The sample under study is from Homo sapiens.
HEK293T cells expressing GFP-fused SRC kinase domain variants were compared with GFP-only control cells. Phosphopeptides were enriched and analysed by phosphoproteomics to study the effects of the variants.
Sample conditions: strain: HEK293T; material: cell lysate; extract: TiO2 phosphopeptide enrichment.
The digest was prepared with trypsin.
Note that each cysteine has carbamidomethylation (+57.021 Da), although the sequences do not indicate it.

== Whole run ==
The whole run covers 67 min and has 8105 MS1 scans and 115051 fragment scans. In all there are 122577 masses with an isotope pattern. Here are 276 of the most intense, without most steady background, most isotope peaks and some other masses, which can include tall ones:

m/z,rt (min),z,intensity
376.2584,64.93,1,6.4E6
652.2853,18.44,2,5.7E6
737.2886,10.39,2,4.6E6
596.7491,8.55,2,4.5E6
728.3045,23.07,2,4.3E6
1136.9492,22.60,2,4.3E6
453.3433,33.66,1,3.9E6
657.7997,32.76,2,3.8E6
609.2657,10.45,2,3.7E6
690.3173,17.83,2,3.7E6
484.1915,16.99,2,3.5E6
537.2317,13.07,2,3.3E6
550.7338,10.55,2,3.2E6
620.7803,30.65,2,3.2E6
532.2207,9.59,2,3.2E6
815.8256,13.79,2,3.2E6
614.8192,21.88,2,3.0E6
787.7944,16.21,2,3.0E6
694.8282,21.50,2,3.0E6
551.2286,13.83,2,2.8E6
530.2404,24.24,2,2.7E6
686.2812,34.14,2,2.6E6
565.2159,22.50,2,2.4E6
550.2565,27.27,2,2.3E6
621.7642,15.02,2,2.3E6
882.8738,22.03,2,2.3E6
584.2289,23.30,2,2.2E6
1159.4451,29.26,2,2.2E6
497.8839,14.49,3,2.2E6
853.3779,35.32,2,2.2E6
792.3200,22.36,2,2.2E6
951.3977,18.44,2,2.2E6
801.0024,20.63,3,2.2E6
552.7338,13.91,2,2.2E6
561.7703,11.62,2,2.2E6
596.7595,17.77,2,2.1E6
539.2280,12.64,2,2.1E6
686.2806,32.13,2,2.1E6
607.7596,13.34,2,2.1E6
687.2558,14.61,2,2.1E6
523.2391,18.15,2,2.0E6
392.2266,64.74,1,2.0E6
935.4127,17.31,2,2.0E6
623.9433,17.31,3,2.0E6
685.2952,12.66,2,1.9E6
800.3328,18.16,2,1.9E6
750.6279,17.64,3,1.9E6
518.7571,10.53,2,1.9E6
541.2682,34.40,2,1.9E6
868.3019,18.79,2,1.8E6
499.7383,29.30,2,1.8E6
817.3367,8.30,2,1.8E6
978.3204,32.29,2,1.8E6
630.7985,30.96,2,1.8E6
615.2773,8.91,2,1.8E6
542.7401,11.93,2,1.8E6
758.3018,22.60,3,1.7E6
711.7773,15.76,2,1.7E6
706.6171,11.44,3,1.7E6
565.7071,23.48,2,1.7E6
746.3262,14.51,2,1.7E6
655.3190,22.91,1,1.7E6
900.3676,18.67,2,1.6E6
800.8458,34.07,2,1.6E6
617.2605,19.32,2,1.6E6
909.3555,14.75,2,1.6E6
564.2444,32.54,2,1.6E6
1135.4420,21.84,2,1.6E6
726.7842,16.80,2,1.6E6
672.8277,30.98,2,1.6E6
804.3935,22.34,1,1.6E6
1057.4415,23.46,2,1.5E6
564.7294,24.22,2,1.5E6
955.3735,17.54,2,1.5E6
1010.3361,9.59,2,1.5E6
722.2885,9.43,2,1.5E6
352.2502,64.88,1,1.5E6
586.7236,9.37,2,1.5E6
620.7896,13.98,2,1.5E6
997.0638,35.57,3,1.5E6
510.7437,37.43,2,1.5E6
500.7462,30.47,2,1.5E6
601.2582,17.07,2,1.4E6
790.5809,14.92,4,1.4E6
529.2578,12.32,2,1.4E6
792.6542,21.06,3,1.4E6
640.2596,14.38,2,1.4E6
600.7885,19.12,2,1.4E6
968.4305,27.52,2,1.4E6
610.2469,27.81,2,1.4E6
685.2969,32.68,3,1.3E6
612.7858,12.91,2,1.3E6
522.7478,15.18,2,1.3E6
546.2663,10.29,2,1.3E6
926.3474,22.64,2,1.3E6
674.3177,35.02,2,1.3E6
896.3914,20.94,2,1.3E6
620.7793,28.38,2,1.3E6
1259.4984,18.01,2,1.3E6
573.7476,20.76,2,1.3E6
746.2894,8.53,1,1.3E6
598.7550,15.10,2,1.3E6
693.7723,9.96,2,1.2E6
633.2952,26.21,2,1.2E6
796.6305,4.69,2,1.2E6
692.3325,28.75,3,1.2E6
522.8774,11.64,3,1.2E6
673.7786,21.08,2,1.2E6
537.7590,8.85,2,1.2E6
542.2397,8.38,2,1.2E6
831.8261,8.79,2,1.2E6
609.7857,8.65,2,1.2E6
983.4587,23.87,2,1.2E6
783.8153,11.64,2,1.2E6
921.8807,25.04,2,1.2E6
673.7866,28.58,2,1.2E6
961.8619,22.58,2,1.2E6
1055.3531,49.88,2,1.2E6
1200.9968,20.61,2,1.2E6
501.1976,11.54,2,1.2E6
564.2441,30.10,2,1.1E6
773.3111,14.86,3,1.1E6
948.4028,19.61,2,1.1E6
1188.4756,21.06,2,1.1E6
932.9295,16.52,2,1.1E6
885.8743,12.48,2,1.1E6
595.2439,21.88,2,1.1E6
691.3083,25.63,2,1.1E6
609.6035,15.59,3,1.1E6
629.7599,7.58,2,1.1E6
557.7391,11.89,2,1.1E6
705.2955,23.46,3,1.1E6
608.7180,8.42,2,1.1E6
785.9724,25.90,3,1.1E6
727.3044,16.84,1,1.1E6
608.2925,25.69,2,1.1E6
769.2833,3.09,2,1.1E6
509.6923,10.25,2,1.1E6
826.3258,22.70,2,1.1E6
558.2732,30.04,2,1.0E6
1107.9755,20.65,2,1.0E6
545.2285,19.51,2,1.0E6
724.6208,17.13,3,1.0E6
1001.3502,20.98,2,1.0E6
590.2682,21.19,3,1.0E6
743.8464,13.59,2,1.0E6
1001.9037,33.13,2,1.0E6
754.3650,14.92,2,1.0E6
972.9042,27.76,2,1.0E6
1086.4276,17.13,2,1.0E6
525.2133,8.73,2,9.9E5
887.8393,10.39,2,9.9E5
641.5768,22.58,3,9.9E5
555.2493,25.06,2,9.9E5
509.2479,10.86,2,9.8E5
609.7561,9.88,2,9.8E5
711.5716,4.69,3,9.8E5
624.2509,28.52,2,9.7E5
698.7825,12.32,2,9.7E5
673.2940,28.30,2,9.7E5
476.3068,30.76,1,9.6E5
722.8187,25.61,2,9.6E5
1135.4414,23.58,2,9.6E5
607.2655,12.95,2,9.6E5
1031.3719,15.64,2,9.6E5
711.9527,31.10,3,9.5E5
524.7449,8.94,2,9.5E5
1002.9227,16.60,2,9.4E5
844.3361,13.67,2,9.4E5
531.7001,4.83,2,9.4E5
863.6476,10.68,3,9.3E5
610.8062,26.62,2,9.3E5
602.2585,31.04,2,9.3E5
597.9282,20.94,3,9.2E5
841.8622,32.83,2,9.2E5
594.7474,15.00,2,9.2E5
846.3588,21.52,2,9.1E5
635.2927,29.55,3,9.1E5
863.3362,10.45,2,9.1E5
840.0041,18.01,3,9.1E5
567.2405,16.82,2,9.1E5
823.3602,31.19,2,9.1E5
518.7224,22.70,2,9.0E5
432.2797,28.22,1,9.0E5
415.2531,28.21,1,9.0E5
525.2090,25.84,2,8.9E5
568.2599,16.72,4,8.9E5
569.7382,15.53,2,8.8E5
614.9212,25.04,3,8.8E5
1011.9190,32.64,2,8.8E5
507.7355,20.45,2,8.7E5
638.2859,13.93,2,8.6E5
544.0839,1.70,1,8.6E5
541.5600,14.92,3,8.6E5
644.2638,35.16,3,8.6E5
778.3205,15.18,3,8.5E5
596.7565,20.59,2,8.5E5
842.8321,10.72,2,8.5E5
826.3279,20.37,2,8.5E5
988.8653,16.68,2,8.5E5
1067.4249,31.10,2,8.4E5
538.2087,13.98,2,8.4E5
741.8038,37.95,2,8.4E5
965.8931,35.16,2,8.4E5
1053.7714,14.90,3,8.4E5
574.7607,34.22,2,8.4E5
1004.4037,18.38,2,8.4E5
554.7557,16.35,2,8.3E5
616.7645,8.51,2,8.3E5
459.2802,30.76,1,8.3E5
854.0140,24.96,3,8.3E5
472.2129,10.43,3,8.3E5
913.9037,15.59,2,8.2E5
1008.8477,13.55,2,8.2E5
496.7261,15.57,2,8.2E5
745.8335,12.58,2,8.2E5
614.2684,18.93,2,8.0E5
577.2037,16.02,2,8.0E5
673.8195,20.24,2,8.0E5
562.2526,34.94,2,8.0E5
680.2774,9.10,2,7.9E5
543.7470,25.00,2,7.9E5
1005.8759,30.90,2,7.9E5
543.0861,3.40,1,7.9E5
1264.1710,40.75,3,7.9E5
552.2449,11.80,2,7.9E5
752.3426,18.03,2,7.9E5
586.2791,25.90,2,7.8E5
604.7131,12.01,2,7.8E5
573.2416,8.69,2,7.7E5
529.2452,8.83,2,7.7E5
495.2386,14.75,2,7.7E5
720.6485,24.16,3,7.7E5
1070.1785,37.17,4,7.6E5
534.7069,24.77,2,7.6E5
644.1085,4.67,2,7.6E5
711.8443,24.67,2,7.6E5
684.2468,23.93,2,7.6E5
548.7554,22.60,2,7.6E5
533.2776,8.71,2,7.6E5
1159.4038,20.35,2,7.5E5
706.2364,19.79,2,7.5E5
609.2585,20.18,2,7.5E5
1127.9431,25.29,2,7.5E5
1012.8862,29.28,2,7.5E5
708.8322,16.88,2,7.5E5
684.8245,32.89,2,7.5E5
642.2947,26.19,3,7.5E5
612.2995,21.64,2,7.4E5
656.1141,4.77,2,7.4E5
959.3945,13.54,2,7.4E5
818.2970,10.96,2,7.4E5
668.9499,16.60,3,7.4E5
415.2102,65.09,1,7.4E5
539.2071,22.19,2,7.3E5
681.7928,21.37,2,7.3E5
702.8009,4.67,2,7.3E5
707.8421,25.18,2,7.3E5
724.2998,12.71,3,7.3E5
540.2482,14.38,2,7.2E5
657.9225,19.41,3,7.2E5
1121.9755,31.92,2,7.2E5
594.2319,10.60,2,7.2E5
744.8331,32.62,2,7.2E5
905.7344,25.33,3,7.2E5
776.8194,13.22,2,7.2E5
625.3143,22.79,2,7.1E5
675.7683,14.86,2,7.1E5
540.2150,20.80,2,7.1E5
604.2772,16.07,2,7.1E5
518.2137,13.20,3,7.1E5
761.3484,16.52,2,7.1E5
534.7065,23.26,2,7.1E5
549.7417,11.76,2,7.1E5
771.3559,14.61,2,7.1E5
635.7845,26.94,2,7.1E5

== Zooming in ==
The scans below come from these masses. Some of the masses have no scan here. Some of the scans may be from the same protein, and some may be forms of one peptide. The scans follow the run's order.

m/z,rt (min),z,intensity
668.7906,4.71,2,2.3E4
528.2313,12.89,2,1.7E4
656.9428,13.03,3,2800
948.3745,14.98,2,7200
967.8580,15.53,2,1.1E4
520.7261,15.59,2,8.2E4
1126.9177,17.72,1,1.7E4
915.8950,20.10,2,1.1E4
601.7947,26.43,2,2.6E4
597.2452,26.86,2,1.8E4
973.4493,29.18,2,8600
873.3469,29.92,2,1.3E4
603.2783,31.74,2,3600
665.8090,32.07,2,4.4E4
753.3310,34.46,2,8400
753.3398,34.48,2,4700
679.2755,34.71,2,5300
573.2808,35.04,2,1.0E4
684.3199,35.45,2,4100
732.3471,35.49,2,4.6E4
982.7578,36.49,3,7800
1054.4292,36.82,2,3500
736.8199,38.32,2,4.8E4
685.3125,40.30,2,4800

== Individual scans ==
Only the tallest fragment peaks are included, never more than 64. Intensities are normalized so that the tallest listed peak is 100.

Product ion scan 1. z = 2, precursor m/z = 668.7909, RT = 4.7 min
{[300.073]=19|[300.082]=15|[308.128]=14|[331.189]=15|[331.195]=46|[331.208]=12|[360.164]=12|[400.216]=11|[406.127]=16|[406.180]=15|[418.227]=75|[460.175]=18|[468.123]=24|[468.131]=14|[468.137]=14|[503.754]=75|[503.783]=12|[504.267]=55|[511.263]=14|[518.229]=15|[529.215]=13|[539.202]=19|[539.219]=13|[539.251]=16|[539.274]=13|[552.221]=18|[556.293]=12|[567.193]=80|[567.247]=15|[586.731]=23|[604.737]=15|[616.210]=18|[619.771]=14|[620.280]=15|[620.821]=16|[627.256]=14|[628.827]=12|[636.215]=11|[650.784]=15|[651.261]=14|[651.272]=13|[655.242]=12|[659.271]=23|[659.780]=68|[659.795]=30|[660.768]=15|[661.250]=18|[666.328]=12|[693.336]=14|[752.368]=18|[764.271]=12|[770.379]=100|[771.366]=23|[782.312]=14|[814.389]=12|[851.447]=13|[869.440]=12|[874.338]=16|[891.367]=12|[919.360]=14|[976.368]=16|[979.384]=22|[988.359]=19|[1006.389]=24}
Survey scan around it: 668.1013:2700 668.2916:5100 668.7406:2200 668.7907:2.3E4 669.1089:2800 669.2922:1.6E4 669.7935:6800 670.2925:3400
Top candidate: Y(ph)SHVSQHSPSK
Confidence: probable
Lower-ranked matches: YS(ph)HVSQHSPSK, unlikely
The peaks do not settle the modification site.
Source protein: Protein RRP5 homolog (PDCD11, Q14690)
Peak assignments (first sequence): 331.20 (y3), 418.23 (y4), 770.38 (y7), 869.44 (y8), 503.75 (y9++), 468.13 (b3), 567.19 (b4), 919.36 (b7), 460.18 (b7++), 1006.39 (b8), 552.22 (b9++), 400.22 (y4-H2O), 666.33 (y6-NH3), 752.37 (y7-H2O), 851.45 (y8-H2O), 636.22 (b5-H2O), 764.27 (b6-H2O), 988.36 (b8-H2O), 586.73 (b10-H2O++), 539.20 (a4), 659.78 (precursor-H2O++)

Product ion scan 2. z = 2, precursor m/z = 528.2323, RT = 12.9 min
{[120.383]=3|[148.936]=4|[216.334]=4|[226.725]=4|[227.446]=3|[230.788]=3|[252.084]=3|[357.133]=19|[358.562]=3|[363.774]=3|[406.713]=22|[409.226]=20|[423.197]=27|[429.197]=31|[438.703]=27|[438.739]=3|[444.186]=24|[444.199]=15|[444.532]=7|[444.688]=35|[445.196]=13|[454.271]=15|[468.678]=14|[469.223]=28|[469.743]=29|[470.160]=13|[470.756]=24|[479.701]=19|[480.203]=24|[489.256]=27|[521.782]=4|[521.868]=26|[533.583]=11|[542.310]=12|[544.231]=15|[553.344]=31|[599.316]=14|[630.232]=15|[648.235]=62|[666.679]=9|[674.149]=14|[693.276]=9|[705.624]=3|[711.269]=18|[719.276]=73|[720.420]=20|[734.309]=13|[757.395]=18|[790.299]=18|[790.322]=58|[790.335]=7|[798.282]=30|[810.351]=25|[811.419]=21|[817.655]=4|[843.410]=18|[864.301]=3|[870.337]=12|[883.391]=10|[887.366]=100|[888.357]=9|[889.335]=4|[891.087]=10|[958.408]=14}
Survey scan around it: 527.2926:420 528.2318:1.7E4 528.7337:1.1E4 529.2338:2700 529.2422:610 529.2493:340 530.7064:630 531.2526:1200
Top candidate: PAPAATY(ph)ER
Confidence: confident
Source protein: Ribonuclease P protein subunit p14 (RPP14, O95059)
Peak assignments: 648.24 (y4), 719.28 (y5), 790.32 (y6), 887.37 (y7), 444.19 (y7++), 958.41 (y8), 479.70 (y8++), 630.23 (y4-H2O), 870.34 (y7-NH3)

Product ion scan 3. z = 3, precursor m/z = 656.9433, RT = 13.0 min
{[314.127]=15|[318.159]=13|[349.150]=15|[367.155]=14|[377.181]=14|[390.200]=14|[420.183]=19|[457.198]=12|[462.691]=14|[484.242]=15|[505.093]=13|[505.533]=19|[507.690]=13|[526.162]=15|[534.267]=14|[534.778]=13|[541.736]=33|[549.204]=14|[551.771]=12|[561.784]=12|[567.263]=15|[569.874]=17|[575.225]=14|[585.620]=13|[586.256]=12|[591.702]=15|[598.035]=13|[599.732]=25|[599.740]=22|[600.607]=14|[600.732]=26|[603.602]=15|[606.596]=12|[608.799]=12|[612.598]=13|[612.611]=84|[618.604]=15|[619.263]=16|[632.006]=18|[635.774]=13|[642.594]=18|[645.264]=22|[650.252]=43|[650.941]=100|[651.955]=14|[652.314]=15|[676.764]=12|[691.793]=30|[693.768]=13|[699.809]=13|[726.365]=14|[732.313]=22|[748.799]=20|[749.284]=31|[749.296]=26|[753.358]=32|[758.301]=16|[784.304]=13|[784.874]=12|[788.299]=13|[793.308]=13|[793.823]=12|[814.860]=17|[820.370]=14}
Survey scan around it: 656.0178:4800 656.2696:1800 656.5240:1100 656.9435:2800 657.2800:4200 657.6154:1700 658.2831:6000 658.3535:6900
Top candidate: QPASAQSTPSTT(ph)PHSS(ph)PK
Confidence: possible
Lower-ranked matches: QPASAQSTPSTT(ph)PHS(ph)SPK, unlikely; QPASAQSTPS(ph)TTPHSS(ph)PK, unlikely; QPASAQSTPST(ph)TPHSS(ph)PK, unlikely
The peaks do not settle the modification site.
Source protein: Putative monooxygenase p33MONOX (KIAA1191, Q96A73), if the peptide is right
Peak assignments (first sequence): 732.31 (y6), 507.69 (y8++), 599.73 (y10++), 650.25 (y11++), 693.77 (y12++), 793.31 (y14++), 748.80 (y13-H2O++), 749.28 (y13-NH3++), 784.30 (y14-H2O++), 367.16 (b4-NH3), 652.31 (b7-H2O), 753.36 (b8-H2O), 650.94 (precursor-H2O+++), 749.30 (y13-H2O++ isotope)

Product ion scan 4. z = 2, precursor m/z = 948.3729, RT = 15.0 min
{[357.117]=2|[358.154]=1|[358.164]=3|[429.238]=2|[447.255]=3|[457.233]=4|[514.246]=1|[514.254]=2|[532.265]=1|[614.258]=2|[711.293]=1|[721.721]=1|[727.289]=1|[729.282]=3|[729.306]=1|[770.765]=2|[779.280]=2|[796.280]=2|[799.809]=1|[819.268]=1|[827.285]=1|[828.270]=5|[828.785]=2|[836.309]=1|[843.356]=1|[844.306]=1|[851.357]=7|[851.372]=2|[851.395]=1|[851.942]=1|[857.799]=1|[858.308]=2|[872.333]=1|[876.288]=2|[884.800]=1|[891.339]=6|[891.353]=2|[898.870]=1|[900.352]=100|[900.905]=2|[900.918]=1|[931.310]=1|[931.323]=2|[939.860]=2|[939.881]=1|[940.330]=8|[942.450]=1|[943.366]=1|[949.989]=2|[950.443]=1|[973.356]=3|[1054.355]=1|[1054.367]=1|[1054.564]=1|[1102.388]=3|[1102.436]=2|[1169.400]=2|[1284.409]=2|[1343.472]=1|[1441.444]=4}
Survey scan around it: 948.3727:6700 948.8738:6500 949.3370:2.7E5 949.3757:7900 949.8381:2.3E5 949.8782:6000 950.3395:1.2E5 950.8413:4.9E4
Top candidate: IY(ph)QQNPEAYS(ph)HTER
Confidence: possible
Lower-ranked matches: IY(ph)QQNPEAY(ph)SHTER, unlikely; IY(ph)QQNPEAYSHT(ph)ER, unlikely
The peaks do not settle the modification site.
Source protein: Xylulose kinase (XYLB, O75191)
Peak assignments (first sequence): 872.33 (y6), 943.37 (y7), 357.12 (b2), 727.29 (b5), 939.86 (precursor-NH3++)

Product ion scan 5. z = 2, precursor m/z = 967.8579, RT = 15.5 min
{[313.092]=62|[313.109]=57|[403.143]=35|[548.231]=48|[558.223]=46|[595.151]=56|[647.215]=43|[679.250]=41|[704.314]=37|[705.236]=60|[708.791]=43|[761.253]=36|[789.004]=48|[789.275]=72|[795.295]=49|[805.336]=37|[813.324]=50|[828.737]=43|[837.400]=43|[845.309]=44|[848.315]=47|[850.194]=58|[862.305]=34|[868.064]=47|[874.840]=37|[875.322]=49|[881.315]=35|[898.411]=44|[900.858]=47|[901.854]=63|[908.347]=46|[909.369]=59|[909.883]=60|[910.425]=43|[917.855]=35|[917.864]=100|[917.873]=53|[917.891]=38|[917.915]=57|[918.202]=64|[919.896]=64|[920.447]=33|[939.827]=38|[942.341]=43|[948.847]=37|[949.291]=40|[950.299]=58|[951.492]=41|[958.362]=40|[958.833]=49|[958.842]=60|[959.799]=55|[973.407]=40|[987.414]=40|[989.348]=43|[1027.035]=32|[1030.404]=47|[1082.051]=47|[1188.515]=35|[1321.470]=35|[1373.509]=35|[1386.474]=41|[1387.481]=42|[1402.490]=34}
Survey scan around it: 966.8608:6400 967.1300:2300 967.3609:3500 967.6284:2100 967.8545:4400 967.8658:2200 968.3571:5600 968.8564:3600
Top candidate: NACESSSHICPY(ph)CNR
Confidence: probable
Source protein: PR domain zinc finger protein 2 (PRDM2, Q13029)
Peak assignments: 789.28 (y5), 949.29 (y6), 1373.51 (y10), 795.30 (y12++), 875.32 (y13++), 958.84 (precursor-H2O++)

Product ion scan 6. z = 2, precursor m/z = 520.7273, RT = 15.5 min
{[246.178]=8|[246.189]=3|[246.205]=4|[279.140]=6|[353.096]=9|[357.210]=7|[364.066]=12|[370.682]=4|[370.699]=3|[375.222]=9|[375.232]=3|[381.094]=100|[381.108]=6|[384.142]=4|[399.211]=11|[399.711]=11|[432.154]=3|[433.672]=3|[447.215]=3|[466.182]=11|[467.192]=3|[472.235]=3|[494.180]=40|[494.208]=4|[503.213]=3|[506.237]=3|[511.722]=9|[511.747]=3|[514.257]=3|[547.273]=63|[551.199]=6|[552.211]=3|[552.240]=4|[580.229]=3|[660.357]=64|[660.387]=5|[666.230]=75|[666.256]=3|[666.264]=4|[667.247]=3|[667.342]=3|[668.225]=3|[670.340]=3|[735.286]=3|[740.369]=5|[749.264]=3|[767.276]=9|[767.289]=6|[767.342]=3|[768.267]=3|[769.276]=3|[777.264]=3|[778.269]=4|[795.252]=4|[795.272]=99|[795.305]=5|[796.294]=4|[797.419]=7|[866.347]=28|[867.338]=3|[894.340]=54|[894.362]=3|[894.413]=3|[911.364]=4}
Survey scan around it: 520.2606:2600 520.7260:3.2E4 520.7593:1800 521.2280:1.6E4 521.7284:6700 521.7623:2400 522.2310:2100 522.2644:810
Top candidate: Y(ph)HIGDEVK
Confidence: confident
Source protein: Protein RRP5 homolog (PDCD11, Q14690)
Peak assignments: 246.18 (y2), 375.22 (y3), 547.27 (y5), 660.36 (y6), 797.42 (y7), 399.21 (y7++), 381.09 (b2), 494.18 (b3), 551.20 (b4), 666.23 (b5), 795.27 (b6), 894.34 (b7), 357.21 (y3-H2O), 777.26 (b6-H2O), 466.18 (a3), 767.28 (a6), 866.35 (a7), 511.72 (precursor-H2O++), 399.71 (y7++ isotope)

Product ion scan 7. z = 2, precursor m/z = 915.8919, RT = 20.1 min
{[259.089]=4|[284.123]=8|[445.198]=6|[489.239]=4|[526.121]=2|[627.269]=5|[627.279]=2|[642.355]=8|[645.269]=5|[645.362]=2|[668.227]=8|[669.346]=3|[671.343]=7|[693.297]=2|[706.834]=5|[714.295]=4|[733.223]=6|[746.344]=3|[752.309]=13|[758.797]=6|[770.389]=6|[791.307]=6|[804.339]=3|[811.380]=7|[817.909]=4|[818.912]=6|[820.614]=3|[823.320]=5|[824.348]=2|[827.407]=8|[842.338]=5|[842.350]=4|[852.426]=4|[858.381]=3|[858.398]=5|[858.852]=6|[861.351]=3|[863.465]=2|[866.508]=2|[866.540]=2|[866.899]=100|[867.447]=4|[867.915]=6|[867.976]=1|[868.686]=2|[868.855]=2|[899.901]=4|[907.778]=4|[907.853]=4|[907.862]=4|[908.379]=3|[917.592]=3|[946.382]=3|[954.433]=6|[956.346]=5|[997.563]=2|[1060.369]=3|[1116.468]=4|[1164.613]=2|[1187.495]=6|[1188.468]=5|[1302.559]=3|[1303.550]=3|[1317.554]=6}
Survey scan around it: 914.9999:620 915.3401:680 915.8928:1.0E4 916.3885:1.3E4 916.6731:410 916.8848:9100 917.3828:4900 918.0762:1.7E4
Top candidate: no confident match

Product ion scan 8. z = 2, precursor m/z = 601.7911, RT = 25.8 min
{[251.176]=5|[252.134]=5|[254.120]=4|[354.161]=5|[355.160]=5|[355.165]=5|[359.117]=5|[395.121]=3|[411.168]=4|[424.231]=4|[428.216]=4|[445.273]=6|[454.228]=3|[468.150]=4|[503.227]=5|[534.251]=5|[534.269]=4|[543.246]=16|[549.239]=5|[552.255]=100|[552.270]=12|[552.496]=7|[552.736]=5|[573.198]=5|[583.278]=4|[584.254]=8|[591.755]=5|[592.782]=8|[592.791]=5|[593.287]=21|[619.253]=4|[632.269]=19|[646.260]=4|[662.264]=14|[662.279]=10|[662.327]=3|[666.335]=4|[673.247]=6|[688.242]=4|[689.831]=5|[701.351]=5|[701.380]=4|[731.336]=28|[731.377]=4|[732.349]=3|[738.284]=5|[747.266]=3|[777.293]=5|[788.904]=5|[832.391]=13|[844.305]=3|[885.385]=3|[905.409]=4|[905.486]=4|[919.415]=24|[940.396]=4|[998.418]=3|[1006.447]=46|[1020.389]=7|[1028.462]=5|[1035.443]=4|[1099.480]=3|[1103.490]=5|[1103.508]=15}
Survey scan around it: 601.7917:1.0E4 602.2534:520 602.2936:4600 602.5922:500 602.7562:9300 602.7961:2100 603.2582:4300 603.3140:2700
Top candidate: VPSSTVEY(ph)LK
Confidence: confident
Source protein: Mth938 domain-containing protein (AAMDC, Q9H7C9)
Peak assignments: 503.23 (y3), 632.27 (y4), 731.34 (y5), 832.39 (y6), 919.42 (y7), 1006.45 (y8), 1103.51 (y9), 552.26 (y9++), 543.25 (y9-H2O++), 454.23 (b5-H2O), 592.78 (precursor-H2O++), 573.20 (int TVEY(ph))

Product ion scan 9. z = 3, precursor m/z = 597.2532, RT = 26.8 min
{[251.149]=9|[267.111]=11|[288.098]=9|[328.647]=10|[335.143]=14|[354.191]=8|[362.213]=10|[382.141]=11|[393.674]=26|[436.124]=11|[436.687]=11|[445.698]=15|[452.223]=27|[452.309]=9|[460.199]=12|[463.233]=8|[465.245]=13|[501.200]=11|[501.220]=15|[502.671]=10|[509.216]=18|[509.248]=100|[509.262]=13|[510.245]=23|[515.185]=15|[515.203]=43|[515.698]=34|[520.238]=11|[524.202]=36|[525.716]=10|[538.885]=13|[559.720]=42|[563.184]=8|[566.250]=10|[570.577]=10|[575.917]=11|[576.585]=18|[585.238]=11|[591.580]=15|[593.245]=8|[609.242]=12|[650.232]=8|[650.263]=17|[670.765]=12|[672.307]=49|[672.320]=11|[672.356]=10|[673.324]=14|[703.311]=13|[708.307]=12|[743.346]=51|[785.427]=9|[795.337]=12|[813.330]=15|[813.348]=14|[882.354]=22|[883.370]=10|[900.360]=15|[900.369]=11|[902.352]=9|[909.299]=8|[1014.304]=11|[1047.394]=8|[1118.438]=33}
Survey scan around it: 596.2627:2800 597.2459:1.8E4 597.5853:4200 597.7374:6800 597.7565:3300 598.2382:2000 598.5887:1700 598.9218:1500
Top candidate: IHVY(ph)GYSM(ox)AYGPAQH
Confidence: confident
Source protein: 14 kDa phosphohistidine phosphatase (PHPT1, Q9NRX4)
Peak assignments: 452.22 (y4), 509.25 (y5), 672.31 (y6), 743.35 (y7), 445.70 (y8++), 251.15 (b2), 593.25 (b4), 650.26 (b5), 813.33 (b6), 900.37 (b7), 1047.39 (b8), 524.20 (b8++), 1118.44 (b9), 559.72 (b9++), 267.11 (y2-NH3), 882.35 (b7-H2O), 515.20 (b8-H2O++), 575.92 (precursor-CH4SO+++), 591.58 (precursor-NH3+++), 382.14 (int M(ox)AY), 563.18 (int VY(ph)GY)

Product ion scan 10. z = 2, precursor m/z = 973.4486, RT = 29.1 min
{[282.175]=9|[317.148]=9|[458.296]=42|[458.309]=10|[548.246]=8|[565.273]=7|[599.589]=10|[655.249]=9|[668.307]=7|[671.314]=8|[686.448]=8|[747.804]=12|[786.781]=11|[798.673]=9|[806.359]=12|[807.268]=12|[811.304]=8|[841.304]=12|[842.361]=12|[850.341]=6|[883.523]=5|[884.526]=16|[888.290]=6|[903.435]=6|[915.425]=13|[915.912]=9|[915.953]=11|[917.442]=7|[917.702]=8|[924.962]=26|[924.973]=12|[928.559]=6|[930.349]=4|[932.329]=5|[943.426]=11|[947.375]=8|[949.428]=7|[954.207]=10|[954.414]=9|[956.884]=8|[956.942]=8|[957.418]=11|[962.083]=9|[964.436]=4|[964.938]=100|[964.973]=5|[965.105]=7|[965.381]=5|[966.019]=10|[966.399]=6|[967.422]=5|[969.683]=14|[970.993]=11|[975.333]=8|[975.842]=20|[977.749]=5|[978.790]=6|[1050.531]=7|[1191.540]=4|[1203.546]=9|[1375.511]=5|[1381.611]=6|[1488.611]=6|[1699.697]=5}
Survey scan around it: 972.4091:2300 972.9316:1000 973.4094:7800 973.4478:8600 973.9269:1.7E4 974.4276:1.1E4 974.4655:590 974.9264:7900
Top candidate: QEGHLDSES(ph)PTNIPLTK
Confidence: likely
Lower-ranked matches: QEGHLDS(ph)ESPTNIPLTK, unlikely
The peaks do not settle the modification site.
Source protein: Pleckstrin homology domain-containing family G member 2 (PLEKHG2, Q9H7P9)
Peak assignments (first sequence): 458.30 (y4), 883.52 (y8), 1050.53 (y9), 1381.61 (y12), 565.27 (b5), 1375.51 (b12), 1488.61 (b13), 548.25 (b5-NH3), 965.38 (b9-H3PO4), 964.44 (precursor-H2O++), 964.94 (precursor-NH3++)

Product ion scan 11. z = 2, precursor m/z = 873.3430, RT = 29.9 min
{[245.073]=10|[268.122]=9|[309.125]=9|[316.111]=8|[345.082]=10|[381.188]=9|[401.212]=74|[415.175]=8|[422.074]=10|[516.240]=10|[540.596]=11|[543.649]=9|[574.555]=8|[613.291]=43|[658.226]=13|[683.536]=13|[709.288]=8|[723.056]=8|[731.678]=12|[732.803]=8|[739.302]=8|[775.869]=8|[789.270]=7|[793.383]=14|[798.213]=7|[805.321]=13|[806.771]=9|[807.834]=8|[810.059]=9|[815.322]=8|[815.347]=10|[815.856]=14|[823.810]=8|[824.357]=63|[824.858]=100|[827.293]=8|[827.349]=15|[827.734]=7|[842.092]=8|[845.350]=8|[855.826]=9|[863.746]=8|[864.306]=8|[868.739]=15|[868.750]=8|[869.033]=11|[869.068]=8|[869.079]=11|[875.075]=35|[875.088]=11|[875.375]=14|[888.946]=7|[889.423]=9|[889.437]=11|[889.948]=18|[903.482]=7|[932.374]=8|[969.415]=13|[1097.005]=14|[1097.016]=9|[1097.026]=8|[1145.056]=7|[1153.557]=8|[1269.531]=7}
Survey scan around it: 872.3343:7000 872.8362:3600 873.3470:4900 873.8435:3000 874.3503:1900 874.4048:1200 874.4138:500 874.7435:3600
Top candidate: HELS(ph)TEY(ph)IPDPER
Confidence: possible
Lower-ranked matches: HELST(ph)EY(ph)IPDPER, unlikely; HELS(ph)T(ph)EYIPDPER, unlikely
The peaks do not settle the modification site.
Source protein: Protein RRP5 homolog (PDCD11, Q14690)
Peak assignments (first sequence): 401.21 (y3), 516.24 (y4), 613.29 (y5), 969.42 (y7), 824.36 (precursor-H3PO4++), 824.86 (precursor-H3PO4++ isotope)

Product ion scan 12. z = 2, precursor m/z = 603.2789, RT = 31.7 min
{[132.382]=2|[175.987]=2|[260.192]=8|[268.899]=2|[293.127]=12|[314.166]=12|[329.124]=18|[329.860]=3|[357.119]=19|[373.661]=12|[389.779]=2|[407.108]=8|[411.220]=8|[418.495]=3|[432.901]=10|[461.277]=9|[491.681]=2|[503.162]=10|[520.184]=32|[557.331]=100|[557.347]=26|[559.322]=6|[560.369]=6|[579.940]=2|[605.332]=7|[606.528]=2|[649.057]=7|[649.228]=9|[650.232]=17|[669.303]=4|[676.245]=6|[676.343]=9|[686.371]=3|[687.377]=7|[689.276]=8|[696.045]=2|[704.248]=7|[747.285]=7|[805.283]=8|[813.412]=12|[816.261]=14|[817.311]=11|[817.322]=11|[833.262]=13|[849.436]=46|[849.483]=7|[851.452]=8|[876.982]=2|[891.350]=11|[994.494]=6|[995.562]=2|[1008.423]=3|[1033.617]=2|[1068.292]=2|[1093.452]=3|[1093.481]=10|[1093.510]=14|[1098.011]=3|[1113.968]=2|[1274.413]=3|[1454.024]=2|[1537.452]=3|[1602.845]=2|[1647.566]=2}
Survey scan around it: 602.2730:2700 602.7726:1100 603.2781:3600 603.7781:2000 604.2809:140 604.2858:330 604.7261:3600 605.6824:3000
Top candidate: LY(ph)YEPAELK
Confidence: confident
Source protein: Phosphorylase b kinase regulatory subunit alpha, skeletal muscle isoform (PHKA1, P46020)
Peak assignments: 260.19 (y2), 557.33 (y5), 686.37 (y6), 849.44 (y7), 357.12 (b2), 520.18 (b3), 649.23 (b4), 817.32 (b6), 329.12 (a2)

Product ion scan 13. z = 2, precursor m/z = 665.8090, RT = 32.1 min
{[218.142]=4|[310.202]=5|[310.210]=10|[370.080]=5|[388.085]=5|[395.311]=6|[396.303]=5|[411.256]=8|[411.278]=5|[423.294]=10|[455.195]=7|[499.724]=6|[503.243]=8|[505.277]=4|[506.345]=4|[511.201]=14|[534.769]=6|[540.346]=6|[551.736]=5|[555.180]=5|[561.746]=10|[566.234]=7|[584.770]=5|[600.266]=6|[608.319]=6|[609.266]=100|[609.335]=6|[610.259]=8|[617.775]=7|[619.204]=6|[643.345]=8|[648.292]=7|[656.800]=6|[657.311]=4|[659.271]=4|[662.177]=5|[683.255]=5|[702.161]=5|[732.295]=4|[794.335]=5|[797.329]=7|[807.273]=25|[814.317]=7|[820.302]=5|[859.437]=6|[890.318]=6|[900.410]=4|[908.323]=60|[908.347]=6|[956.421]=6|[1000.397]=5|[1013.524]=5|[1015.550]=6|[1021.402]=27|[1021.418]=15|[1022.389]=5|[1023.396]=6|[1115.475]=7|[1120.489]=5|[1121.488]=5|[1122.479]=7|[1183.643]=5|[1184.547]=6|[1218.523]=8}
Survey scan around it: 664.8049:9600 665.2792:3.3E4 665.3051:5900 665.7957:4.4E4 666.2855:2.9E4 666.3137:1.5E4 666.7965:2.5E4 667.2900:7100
Top candidate: LPVITCY(ph)ADAK
Confidence: confident
Source protein: Protein RRP5 homolog (PDCD11, Q14690)
Peak assignments: 807.27 (y6), 908.32 (y7), 1021.40 (y8), 511.20 (y8++), 1120.49 (y9), 609.27 (y10++), 310.21 (b3), 423.29 (b4), 890.32 (y7-H2O), 551.74 (y9-H2O++), 600.27 (y10-H2O++), 656.80 (precursor-H2O++), 411.26 (int PVIT), 814.32 (int PVITCY(ph)), 1121.49 (y9 isotope)

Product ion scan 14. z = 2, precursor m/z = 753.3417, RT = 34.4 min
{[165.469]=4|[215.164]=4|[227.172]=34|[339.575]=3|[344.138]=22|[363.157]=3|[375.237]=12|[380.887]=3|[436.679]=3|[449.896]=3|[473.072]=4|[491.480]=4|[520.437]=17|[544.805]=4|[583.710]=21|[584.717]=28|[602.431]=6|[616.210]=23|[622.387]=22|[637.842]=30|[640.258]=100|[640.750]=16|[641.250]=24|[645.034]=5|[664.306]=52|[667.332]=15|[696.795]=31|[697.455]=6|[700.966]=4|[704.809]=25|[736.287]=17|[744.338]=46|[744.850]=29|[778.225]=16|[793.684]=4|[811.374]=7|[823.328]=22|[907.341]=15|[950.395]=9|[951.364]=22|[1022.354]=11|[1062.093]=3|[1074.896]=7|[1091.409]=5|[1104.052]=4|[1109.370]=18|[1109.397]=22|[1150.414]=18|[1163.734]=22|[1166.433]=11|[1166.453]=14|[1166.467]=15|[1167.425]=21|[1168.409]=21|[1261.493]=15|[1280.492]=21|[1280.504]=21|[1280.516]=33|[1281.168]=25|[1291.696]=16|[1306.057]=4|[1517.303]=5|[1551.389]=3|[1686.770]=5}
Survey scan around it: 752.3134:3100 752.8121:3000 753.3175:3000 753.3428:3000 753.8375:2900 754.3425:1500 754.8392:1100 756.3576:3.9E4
Top candidate: ILLGSDY(ph)CESIR
Confidence: confident
Source protein: Flap endonuclease 1 (FEN1, P39748)
Peak assignments: 375.24 (y3), 664.31 (y5), 907.34 (y6), 1022.35 (y7), 1109.40 (y8), 1166.43 (y9), 583.71 (y9++), 640.26 (y10++), 696.80 (y11++), 227.17 (b2), 1261.49 (y10-H2O), 744.34 (precursor-H2O++)

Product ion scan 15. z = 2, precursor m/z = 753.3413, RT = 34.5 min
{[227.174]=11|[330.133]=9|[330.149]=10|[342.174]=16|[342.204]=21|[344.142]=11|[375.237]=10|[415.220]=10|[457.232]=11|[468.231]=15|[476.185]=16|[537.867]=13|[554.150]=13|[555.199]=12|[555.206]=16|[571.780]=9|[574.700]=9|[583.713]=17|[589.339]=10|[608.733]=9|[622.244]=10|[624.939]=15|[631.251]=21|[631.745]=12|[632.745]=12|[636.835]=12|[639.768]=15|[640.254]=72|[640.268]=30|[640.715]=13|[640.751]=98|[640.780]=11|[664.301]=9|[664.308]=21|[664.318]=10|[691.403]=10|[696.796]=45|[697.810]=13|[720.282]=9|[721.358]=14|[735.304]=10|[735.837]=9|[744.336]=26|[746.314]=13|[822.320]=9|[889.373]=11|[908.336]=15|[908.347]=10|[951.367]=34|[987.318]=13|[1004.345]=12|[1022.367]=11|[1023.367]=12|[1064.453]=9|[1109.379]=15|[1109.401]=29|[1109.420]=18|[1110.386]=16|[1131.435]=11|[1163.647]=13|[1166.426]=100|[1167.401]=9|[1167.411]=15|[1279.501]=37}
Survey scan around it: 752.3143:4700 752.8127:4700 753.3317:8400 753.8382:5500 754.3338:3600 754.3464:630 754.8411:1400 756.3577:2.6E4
The same precursor as scan 14 and at about the same time. Recurring here: that scan's y3, y5, y7, y8, y9, y9++, y10++ and y11++.
Top candidate: ILLGSDY(ph)CESIR
Confidence: confident
Source protein: Flap endonuclease 1 (FEN1, P39748)
Peak assignments: 375.24 (y3), 664.31 (y5), 1022.37 (y7), 1109.40 (y8), 555.20 (y8++), 1166.43 (y9), 583.71 (y9++), 1279.50 (y10), 640.25 (y10++), 696.80 (y11++), 227.17 (b2), 1131.44 (b9), 1004.35 (y7-H2O), 574.70 (y9-H2O++), 631.25 (y10-H2O++), 631.75 (y10-NH3++), 744.34 (precursor-H2O++), 640.75 (y10++ isotope), 1023.37 (y7 isotope)

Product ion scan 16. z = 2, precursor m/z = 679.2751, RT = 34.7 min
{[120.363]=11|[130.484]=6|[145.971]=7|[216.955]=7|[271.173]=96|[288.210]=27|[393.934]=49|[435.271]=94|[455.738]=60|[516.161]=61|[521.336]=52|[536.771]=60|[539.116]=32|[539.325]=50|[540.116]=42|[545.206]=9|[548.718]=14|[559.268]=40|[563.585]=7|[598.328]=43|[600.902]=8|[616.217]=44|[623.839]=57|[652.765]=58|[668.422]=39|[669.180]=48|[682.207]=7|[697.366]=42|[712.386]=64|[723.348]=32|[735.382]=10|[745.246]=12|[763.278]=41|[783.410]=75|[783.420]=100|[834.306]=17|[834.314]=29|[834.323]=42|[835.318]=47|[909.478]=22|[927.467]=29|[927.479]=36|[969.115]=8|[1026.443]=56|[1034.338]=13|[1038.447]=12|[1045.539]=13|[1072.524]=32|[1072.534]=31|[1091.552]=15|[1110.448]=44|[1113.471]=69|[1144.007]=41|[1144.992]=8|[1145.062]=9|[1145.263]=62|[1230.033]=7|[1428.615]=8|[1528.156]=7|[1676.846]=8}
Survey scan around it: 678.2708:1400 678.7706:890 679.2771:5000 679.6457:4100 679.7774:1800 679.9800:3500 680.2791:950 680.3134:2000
Top candidate: EDSY(ph)ANYFIR
Confidence: confident
Source protein: Bargin (BARGIN, Q6ZT62) (or a close relative)
Peak assignments: 435.27 (y3), 598.33 (y4), 712.39 (y5), 783.41 (y6), 1026.44 (y7), 1113.47 (y8), 271.17 (y2-NH3), 548.72 (y8-NH3++)

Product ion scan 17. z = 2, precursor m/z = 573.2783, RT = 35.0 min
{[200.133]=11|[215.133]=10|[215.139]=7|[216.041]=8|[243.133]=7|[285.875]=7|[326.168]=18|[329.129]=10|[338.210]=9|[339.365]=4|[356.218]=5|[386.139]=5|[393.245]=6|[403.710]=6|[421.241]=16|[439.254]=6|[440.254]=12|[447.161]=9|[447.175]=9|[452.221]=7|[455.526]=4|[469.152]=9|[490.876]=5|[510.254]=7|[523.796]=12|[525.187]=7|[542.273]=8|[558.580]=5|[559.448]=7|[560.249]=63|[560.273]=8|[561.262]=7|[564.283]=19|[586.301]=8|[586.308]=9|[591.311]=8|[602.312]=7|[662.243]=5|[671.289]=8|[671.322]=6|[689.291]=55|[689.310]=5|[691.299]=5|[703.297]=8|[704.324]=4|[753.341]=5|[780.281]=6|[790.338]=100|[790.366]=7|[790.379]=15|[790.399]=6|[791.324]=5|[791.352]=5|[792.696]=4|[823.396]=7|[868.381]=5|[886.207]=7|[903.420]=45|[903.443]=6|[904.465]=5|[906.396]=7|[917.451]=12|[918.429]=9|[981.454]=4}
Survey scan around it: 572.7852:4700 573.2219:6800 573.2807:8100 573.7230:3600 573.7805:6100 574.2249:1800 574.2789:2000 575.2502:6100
Top candidate: ELLTELY(ph)GK
Confidence: confident
Source protein: Phosphorylase b kinase regulatory subunit alpha, skeletal muscle isoform (PHKA1, P46020)
Peak assignments: 447.16 (y3), 560.25 (y4), 689.29 (y5), 790.34 (y6), 903.42 (y7), 243.13 (b2), 356.22 (b3), 586.31 (b5), 338.21 (b3-H2O), 439.25 (b4-H2O), 215.14 (a2), 216.04 (immonium Y(ph))

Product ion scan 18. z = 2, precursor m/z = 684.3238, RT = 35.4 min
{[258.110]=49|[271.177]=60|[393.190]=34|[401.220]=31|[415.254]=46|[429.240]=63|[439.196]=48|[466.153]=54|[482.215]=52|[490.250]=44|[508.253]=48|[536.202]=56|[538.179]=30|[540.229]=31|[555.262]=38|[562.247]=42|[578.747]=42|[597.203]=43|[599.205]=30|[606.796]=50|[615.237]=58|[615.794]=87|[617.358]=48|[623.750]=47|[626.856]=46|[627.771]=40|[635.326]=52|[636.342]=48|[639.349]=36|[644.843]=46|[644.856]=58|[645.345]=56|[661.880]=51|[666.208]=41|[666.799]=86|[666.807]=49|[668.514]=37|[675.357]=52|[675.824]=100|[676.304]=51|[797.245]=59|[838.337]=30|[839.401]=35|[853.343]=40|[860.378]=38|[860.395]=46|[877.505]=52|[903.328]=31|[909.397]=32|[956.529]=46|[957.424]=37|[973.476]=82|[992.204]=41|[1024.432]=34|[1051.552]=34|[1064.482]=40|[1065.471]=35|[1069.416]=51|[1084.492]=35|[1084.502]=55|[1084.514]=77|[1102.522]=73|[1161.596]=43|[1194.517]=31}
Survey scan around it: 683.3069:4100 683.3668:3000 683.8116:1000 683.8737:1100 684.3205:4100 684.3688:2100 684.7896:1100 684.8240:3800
Top candidate: HQELY(ph)SLLER
Confidence: confident
Source protein: Isoform 2 of MAU2 chromatid cohesion factor homolog (MAU2, Q9Y6X3-2)
Peak assignments: 617.36 (y5), 860.40 (y6), 973.48 (y7), 1102.52 (y8), 615.79 (y9++), 508.25 (b4), 1064.48 (b8), 1084.50 (y8-H2O)

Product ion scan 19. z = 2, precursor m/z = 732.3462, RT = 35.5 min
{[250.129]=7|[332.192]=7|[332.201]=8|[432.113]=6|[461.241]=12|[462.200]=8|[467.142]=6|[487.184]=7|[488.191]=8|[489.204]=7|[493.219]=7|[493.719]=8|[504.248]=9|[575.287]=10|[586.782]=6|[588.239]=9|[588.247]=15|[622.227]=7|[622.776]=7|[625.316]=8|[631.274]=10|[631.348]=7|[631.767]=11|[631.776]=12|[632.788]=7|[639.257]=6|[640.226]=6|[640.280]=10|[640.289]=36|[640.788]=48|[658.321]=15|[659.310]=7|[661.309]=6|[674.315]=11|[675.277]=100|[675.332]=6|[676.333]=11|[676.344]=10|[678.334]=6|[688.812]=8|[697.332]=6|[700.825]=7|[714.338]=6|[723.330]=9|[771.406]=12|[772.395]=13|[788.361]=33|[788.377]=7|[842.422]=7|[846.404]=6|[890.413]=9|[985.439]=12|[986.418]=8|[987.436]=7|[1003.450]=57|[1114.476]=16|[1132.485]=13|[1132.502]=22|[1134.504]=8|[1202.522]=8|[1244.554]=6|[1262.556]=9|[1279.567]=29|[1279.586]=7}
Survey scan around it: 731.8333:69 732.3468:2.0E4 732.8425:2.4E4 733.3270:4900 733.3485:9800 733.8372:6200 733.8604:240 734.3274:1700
Top candidate: AIFENTLSTY(ph)PK
Confidence: confident
Source protein: Protein RRP5 homolog (PDCD11, Q14690)
Peak assignments: 588.24 (y4), 675.28 (y5), 788.36 (y6), 1003.45 (y8), 1132.49 (y9), 1279.57 (y10), 640.28 (y10++), 332.20 (b3), 461.24 (b4), 575.29 (b5), 676.33 (b6), 985.44 (y8-H2O), 986.42 (y8-NH3), 493.22 (y8-H2O++), 493.72 (y8-NH3++), 1114.48 (y9-H2O), 1262.56 (y10-NH3), 631.27 (y10-H2O++), 631.77 (y10-NH3++), 658.32 (b6-H2O), 659.31 (b6-NH3), 771.41 (b7-H2O), 772.40 (b7-NH3), 1202.52 (b10-H2O), 723.33 (precursor-H2O++), 504.25 (int IFEN), 631.78 (y10-H2O++ isotope)

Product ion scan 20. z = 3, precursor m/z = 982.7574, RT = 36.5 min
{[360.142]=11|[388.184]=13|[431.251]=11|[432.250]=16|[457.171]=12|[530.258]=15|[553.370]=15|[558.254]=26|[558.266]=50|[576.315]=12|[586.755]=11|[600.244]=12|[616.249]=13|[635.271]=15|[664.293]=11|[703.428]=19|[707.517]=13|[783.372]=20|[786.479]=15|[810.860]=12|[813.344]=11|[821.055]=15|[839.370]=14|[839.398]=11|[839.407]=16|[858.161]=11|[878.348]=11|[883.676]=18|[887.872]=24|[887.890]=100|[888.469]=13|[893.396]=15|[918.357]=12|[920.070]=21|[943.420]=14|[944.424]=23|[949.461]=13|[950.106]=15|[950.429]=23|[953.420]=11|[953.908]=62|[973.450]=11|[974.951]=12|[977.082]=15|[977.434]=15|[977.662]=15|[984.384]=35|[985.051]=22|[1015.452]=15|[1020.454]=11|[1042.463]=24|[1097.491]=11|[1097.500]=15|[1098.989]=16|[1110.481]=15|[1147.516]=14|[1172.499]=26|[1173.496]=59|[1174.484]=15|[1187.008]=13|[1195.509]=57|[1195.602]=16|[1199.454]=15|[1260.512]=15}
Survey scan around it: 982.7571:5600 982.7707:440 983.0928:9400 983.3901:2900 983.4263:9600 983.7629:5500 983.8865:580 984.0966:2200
Top candidate: MPETVPQEEMPGPPLNSES(ph)GEEAPTGR
Confidence: possible
Lower-ranked matches: MPETVPQEEMPGPPLNSESGEEAPT(ph)GR, unlikely; MPETVPQEEMPGPPLNS(ph)ESGEEAPTGR, unlikely
The peaks do not settle the modification site.
Source protein: DNA-directed RNA polymerase I subunit RPA34 (POLR1G, O15446)
Peak assignments (first sequence): 1199.45 (y11), 600.24 (y11++), 810.86 (y15++), 839.37 (y16++), 887.89 (y17++), 953.42 (y18++), 558.25 (b5), 783.37 (b7), 1172.50 (b10), 1097.49 (y21-H3PO4++), 950.11 (precursor-H3PO4+++), 977.08 (precursor-NH3+++), 576.32 (int PGPPLN)

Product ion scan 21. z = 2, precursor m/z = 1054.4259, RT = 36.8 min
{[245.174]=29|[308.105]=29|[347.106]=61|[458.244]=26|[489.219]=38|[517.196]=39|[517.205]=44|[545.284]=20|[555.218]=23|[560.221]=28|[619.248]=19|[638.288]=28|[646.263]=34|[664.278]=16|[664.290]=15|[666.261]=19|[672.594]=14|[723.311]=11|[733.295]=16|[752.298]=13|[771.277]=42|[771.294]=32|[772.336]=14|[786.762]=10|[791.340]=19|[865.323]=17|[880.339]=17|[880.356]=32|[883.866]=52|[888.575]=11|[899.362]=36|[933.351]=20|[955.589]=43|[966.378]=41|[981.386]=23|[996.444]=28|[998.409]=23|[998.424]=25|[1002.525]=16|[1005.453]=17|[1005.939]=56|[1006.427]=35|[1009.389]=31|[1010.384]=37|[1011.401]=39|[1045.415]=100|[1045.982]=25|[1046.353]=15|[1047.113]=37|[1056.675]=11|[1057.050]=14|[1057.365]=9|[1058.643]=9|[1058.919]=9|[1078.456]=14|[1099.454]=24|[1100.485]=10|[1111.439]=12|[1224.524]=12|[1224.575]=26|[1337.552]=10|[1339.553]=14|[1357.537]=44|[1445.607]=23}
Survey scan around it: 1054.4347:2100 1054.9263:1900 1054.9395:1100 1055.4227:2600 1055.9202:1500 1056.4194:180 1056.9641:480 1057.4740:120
Top candidate: CGEGLFSEETLNDTSGS(ph)PK
Confidence: probable
Lower-ranked matches: CGEGLFSEETLNDTS(ph)GSPK, unlikely
The peaks do not settle the modification site.
Source protein: Methylcytosine dioxygenase TET1 (TET1, Q8NFU7)
Peak assignments (first sequence): 555.22 (y5), 771.29 (y7), 998.42 (y9), 1099.45 (y10), 1357.54 (y12), 347.11 (b3), 517.21 (b5), 664.28 (b6), 880.36 (b8), 1009.39 (b9), 1337.55 (b12), 981.39 (y9-NH3), 1339.55 (y12-H2O), 646.26 (b6-H2O), 733.30 (b7-H2O), 1005.45 (precursor-H3PO4++), 1045.42 (precursor-H2O++), 1010.38 (b9 isotope)

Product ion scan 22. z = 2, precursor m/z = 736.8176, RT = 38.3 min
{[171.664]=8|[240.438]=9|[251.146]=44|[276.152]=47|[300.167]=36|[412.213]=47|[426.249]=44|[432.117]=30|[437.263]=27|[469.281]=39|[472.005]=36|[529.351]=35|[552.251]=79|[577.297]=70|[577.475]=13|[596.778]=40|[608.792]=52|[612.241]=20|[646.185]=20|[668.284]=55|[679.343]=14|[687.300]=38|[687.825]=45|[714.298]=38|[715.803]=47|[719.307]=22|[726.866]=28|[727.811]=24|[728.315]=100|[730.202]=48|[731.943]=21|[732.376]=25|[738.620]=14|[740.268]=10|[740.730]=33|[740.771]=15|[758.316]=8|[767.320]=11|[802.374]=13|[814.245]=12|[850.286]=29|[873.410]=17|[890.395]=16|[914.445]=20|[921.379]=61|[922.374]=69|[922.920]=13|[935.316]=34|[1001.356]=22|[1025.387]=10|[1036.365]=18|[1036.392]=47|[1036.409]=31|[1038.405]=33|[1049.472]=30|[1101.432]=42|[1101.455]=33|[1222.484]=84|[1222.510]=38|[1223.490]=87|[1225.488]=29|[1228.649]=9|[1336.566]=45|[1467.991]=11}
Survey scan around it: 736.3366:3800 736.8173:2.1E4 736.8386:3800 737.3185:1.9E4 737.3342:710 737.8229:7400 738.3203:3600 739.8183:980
Top candidate: HLWDY(ph)TFGPEK
Confidence: confident
Source protein: Actin-related protein 2 (ACTR2, P61160)
Peak assignments: 276.15 (y2), 577.30 (y5), 921.38 (y7), 1036.41 (y8), 1222.48 (y9), 668.28 (y10++), 251.15 (b2), 552.25 (b4), 412.21 (y4-H2O), 1025.39 (b7-H2O), 687.83 (precursor-H3PO4++), 727.81 (precursor-H2O++), 728.32 (precursor-NH3++), 646.19 (int WDY(ph)T), 1223.49 (y9 isotope)

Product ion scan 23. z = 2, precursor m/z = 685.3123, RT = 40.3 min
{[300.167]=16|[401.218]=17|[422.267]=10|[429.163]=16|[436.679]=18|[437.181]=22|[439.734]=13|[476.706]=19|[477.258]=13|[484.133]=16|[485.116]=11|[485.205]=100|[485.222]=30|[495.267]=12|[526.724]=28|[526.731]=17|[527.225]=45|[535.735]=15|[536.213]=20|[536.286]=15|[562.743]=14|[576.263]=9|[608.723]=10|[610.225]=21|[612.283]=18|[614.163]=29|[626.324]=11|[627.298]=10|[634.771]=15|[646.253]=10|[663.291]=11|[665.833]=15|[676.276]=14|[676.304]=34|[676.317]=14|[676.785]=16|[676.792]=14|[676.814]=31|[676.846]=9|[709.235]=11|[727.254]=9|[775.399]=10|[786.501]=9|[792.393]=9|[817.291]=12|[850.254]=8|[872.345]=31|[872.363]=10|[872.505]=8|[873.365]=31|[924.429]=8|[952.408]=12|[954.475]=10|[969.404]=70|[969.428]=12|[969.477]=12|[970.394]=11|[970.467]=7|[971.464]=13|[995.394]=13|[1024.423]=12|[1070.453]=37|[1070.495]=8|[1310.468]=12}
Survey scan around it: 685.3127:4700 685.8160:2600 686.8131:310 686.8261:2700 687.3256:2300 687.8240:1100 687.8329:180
Top candidate: LWTPPEDY(ph)RL
Confidence: probable
Source protein: Large ribosomal subunit protein uL13m (MRPL13, Q9BYD1)
Peak assignments: 646.25 (y4), 872.36 (y6), 436.68 (y6++), 969.40 (y7), 485.21 (y7++), 1070.45 (y8), 535.74 (y8++), 300.17 (b2), 401.22 (b3), 526.72 (y8-H2O++), 527.23 (y8-NH3++), 676.30 (precursor-H2O++), 676.79 (precursor-NH3++)

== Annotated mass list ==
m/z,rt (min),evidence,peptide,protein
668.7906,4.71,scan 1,Y(ph)SHVSQHSPSK (site uncertain),PDCD11
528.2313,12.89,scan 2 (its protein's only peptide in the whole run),PAPAATY(ph)ER,RPP14 (rests on one peptide)
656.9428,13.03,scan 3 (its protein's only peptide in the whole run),QPASAQSTPSTT(ph)PHSS(ph)PK (only a guess),"KIAA1191, if the peptide is right (rests on one peptide)"
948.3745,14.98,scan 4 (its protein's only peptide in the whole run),IY(ph)QQNPEAYS(ph)HTER (site uncertain),XYLB (rests on one peptide)
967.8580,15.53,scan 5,NACESSSHICPY(ph)CNR,PRDM2
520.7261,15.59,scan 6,Y(ph)HIGDEVK,PDCD11
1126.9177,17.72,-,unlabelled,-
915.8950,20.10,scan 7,unlabelled,-
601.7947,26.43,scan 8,VPSSTVEY(ph)LK,AAMDC
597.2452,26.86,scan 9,IHVY(ph)GYSM(ox)AYGPAQH,PHPT1
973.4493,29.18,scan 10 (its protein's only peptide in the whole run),QEGHLDSES(ph)PTNIPLTK (site uncertain),PLEKHG2 (rests on one peptide)
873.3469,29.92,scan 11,HELS(ph)TEY(ph)IPDPER (site uncertain),PDCD11
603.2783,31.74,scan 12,LY(ph)YEPAELK,PHKA1
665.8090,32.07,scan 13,LPVITCY(ph)ADAK,PDCD11
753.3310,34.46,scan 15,ILLGSDY(ph)CESIR,FEN1
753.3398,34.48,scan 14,ILLGSDY(ph)CESIR,FEN1
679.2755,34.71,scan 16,EDSY(ph)ANYFIR,BARGIN (or a close relative)
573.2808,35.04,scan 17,ELLTELY(ph)GK,PHKA1
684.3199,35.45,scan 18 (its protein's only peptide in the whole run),HQELY(ph)SLLER,MAU2 (rests on one peptide)
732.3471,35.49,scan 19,AIFENTLSTY(ph)PK,PDCD11
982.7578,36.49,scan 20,MPETVPQEEMPGPPLNSES(ph)GEEAPTGR (site uncertain),POLR1G
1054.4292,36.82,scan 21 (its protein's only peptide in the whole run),CGEGLFSEETLNDTSGS(ph)PK (site uncertain),TET1 (rests on one peptide)
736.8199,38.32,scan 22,HLWDY(ph)TFGPEK,ACTR2
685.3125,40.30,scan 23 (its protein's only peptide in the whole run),LWTPPEDY(ph)RL,MRPL13 (rests on one peptide)

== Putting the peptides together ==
- Scans 1, 6, 11, 13 and 19: 5 peptides of Protein RRP5 homolog (PDCD11, Q14690). These scans cover residues 497-504, 530-540, 572-584, 1353-1363 and 1782-1793 of its 1871 residues.
- Scans 12 and 17: 2 peptides of Phosphorylase b kinase regulatory subunit alpha, skeletal muscle isoform (PHKA1, P46020). These scans cover residues 311-319 and 808-816 of its 1223 residues.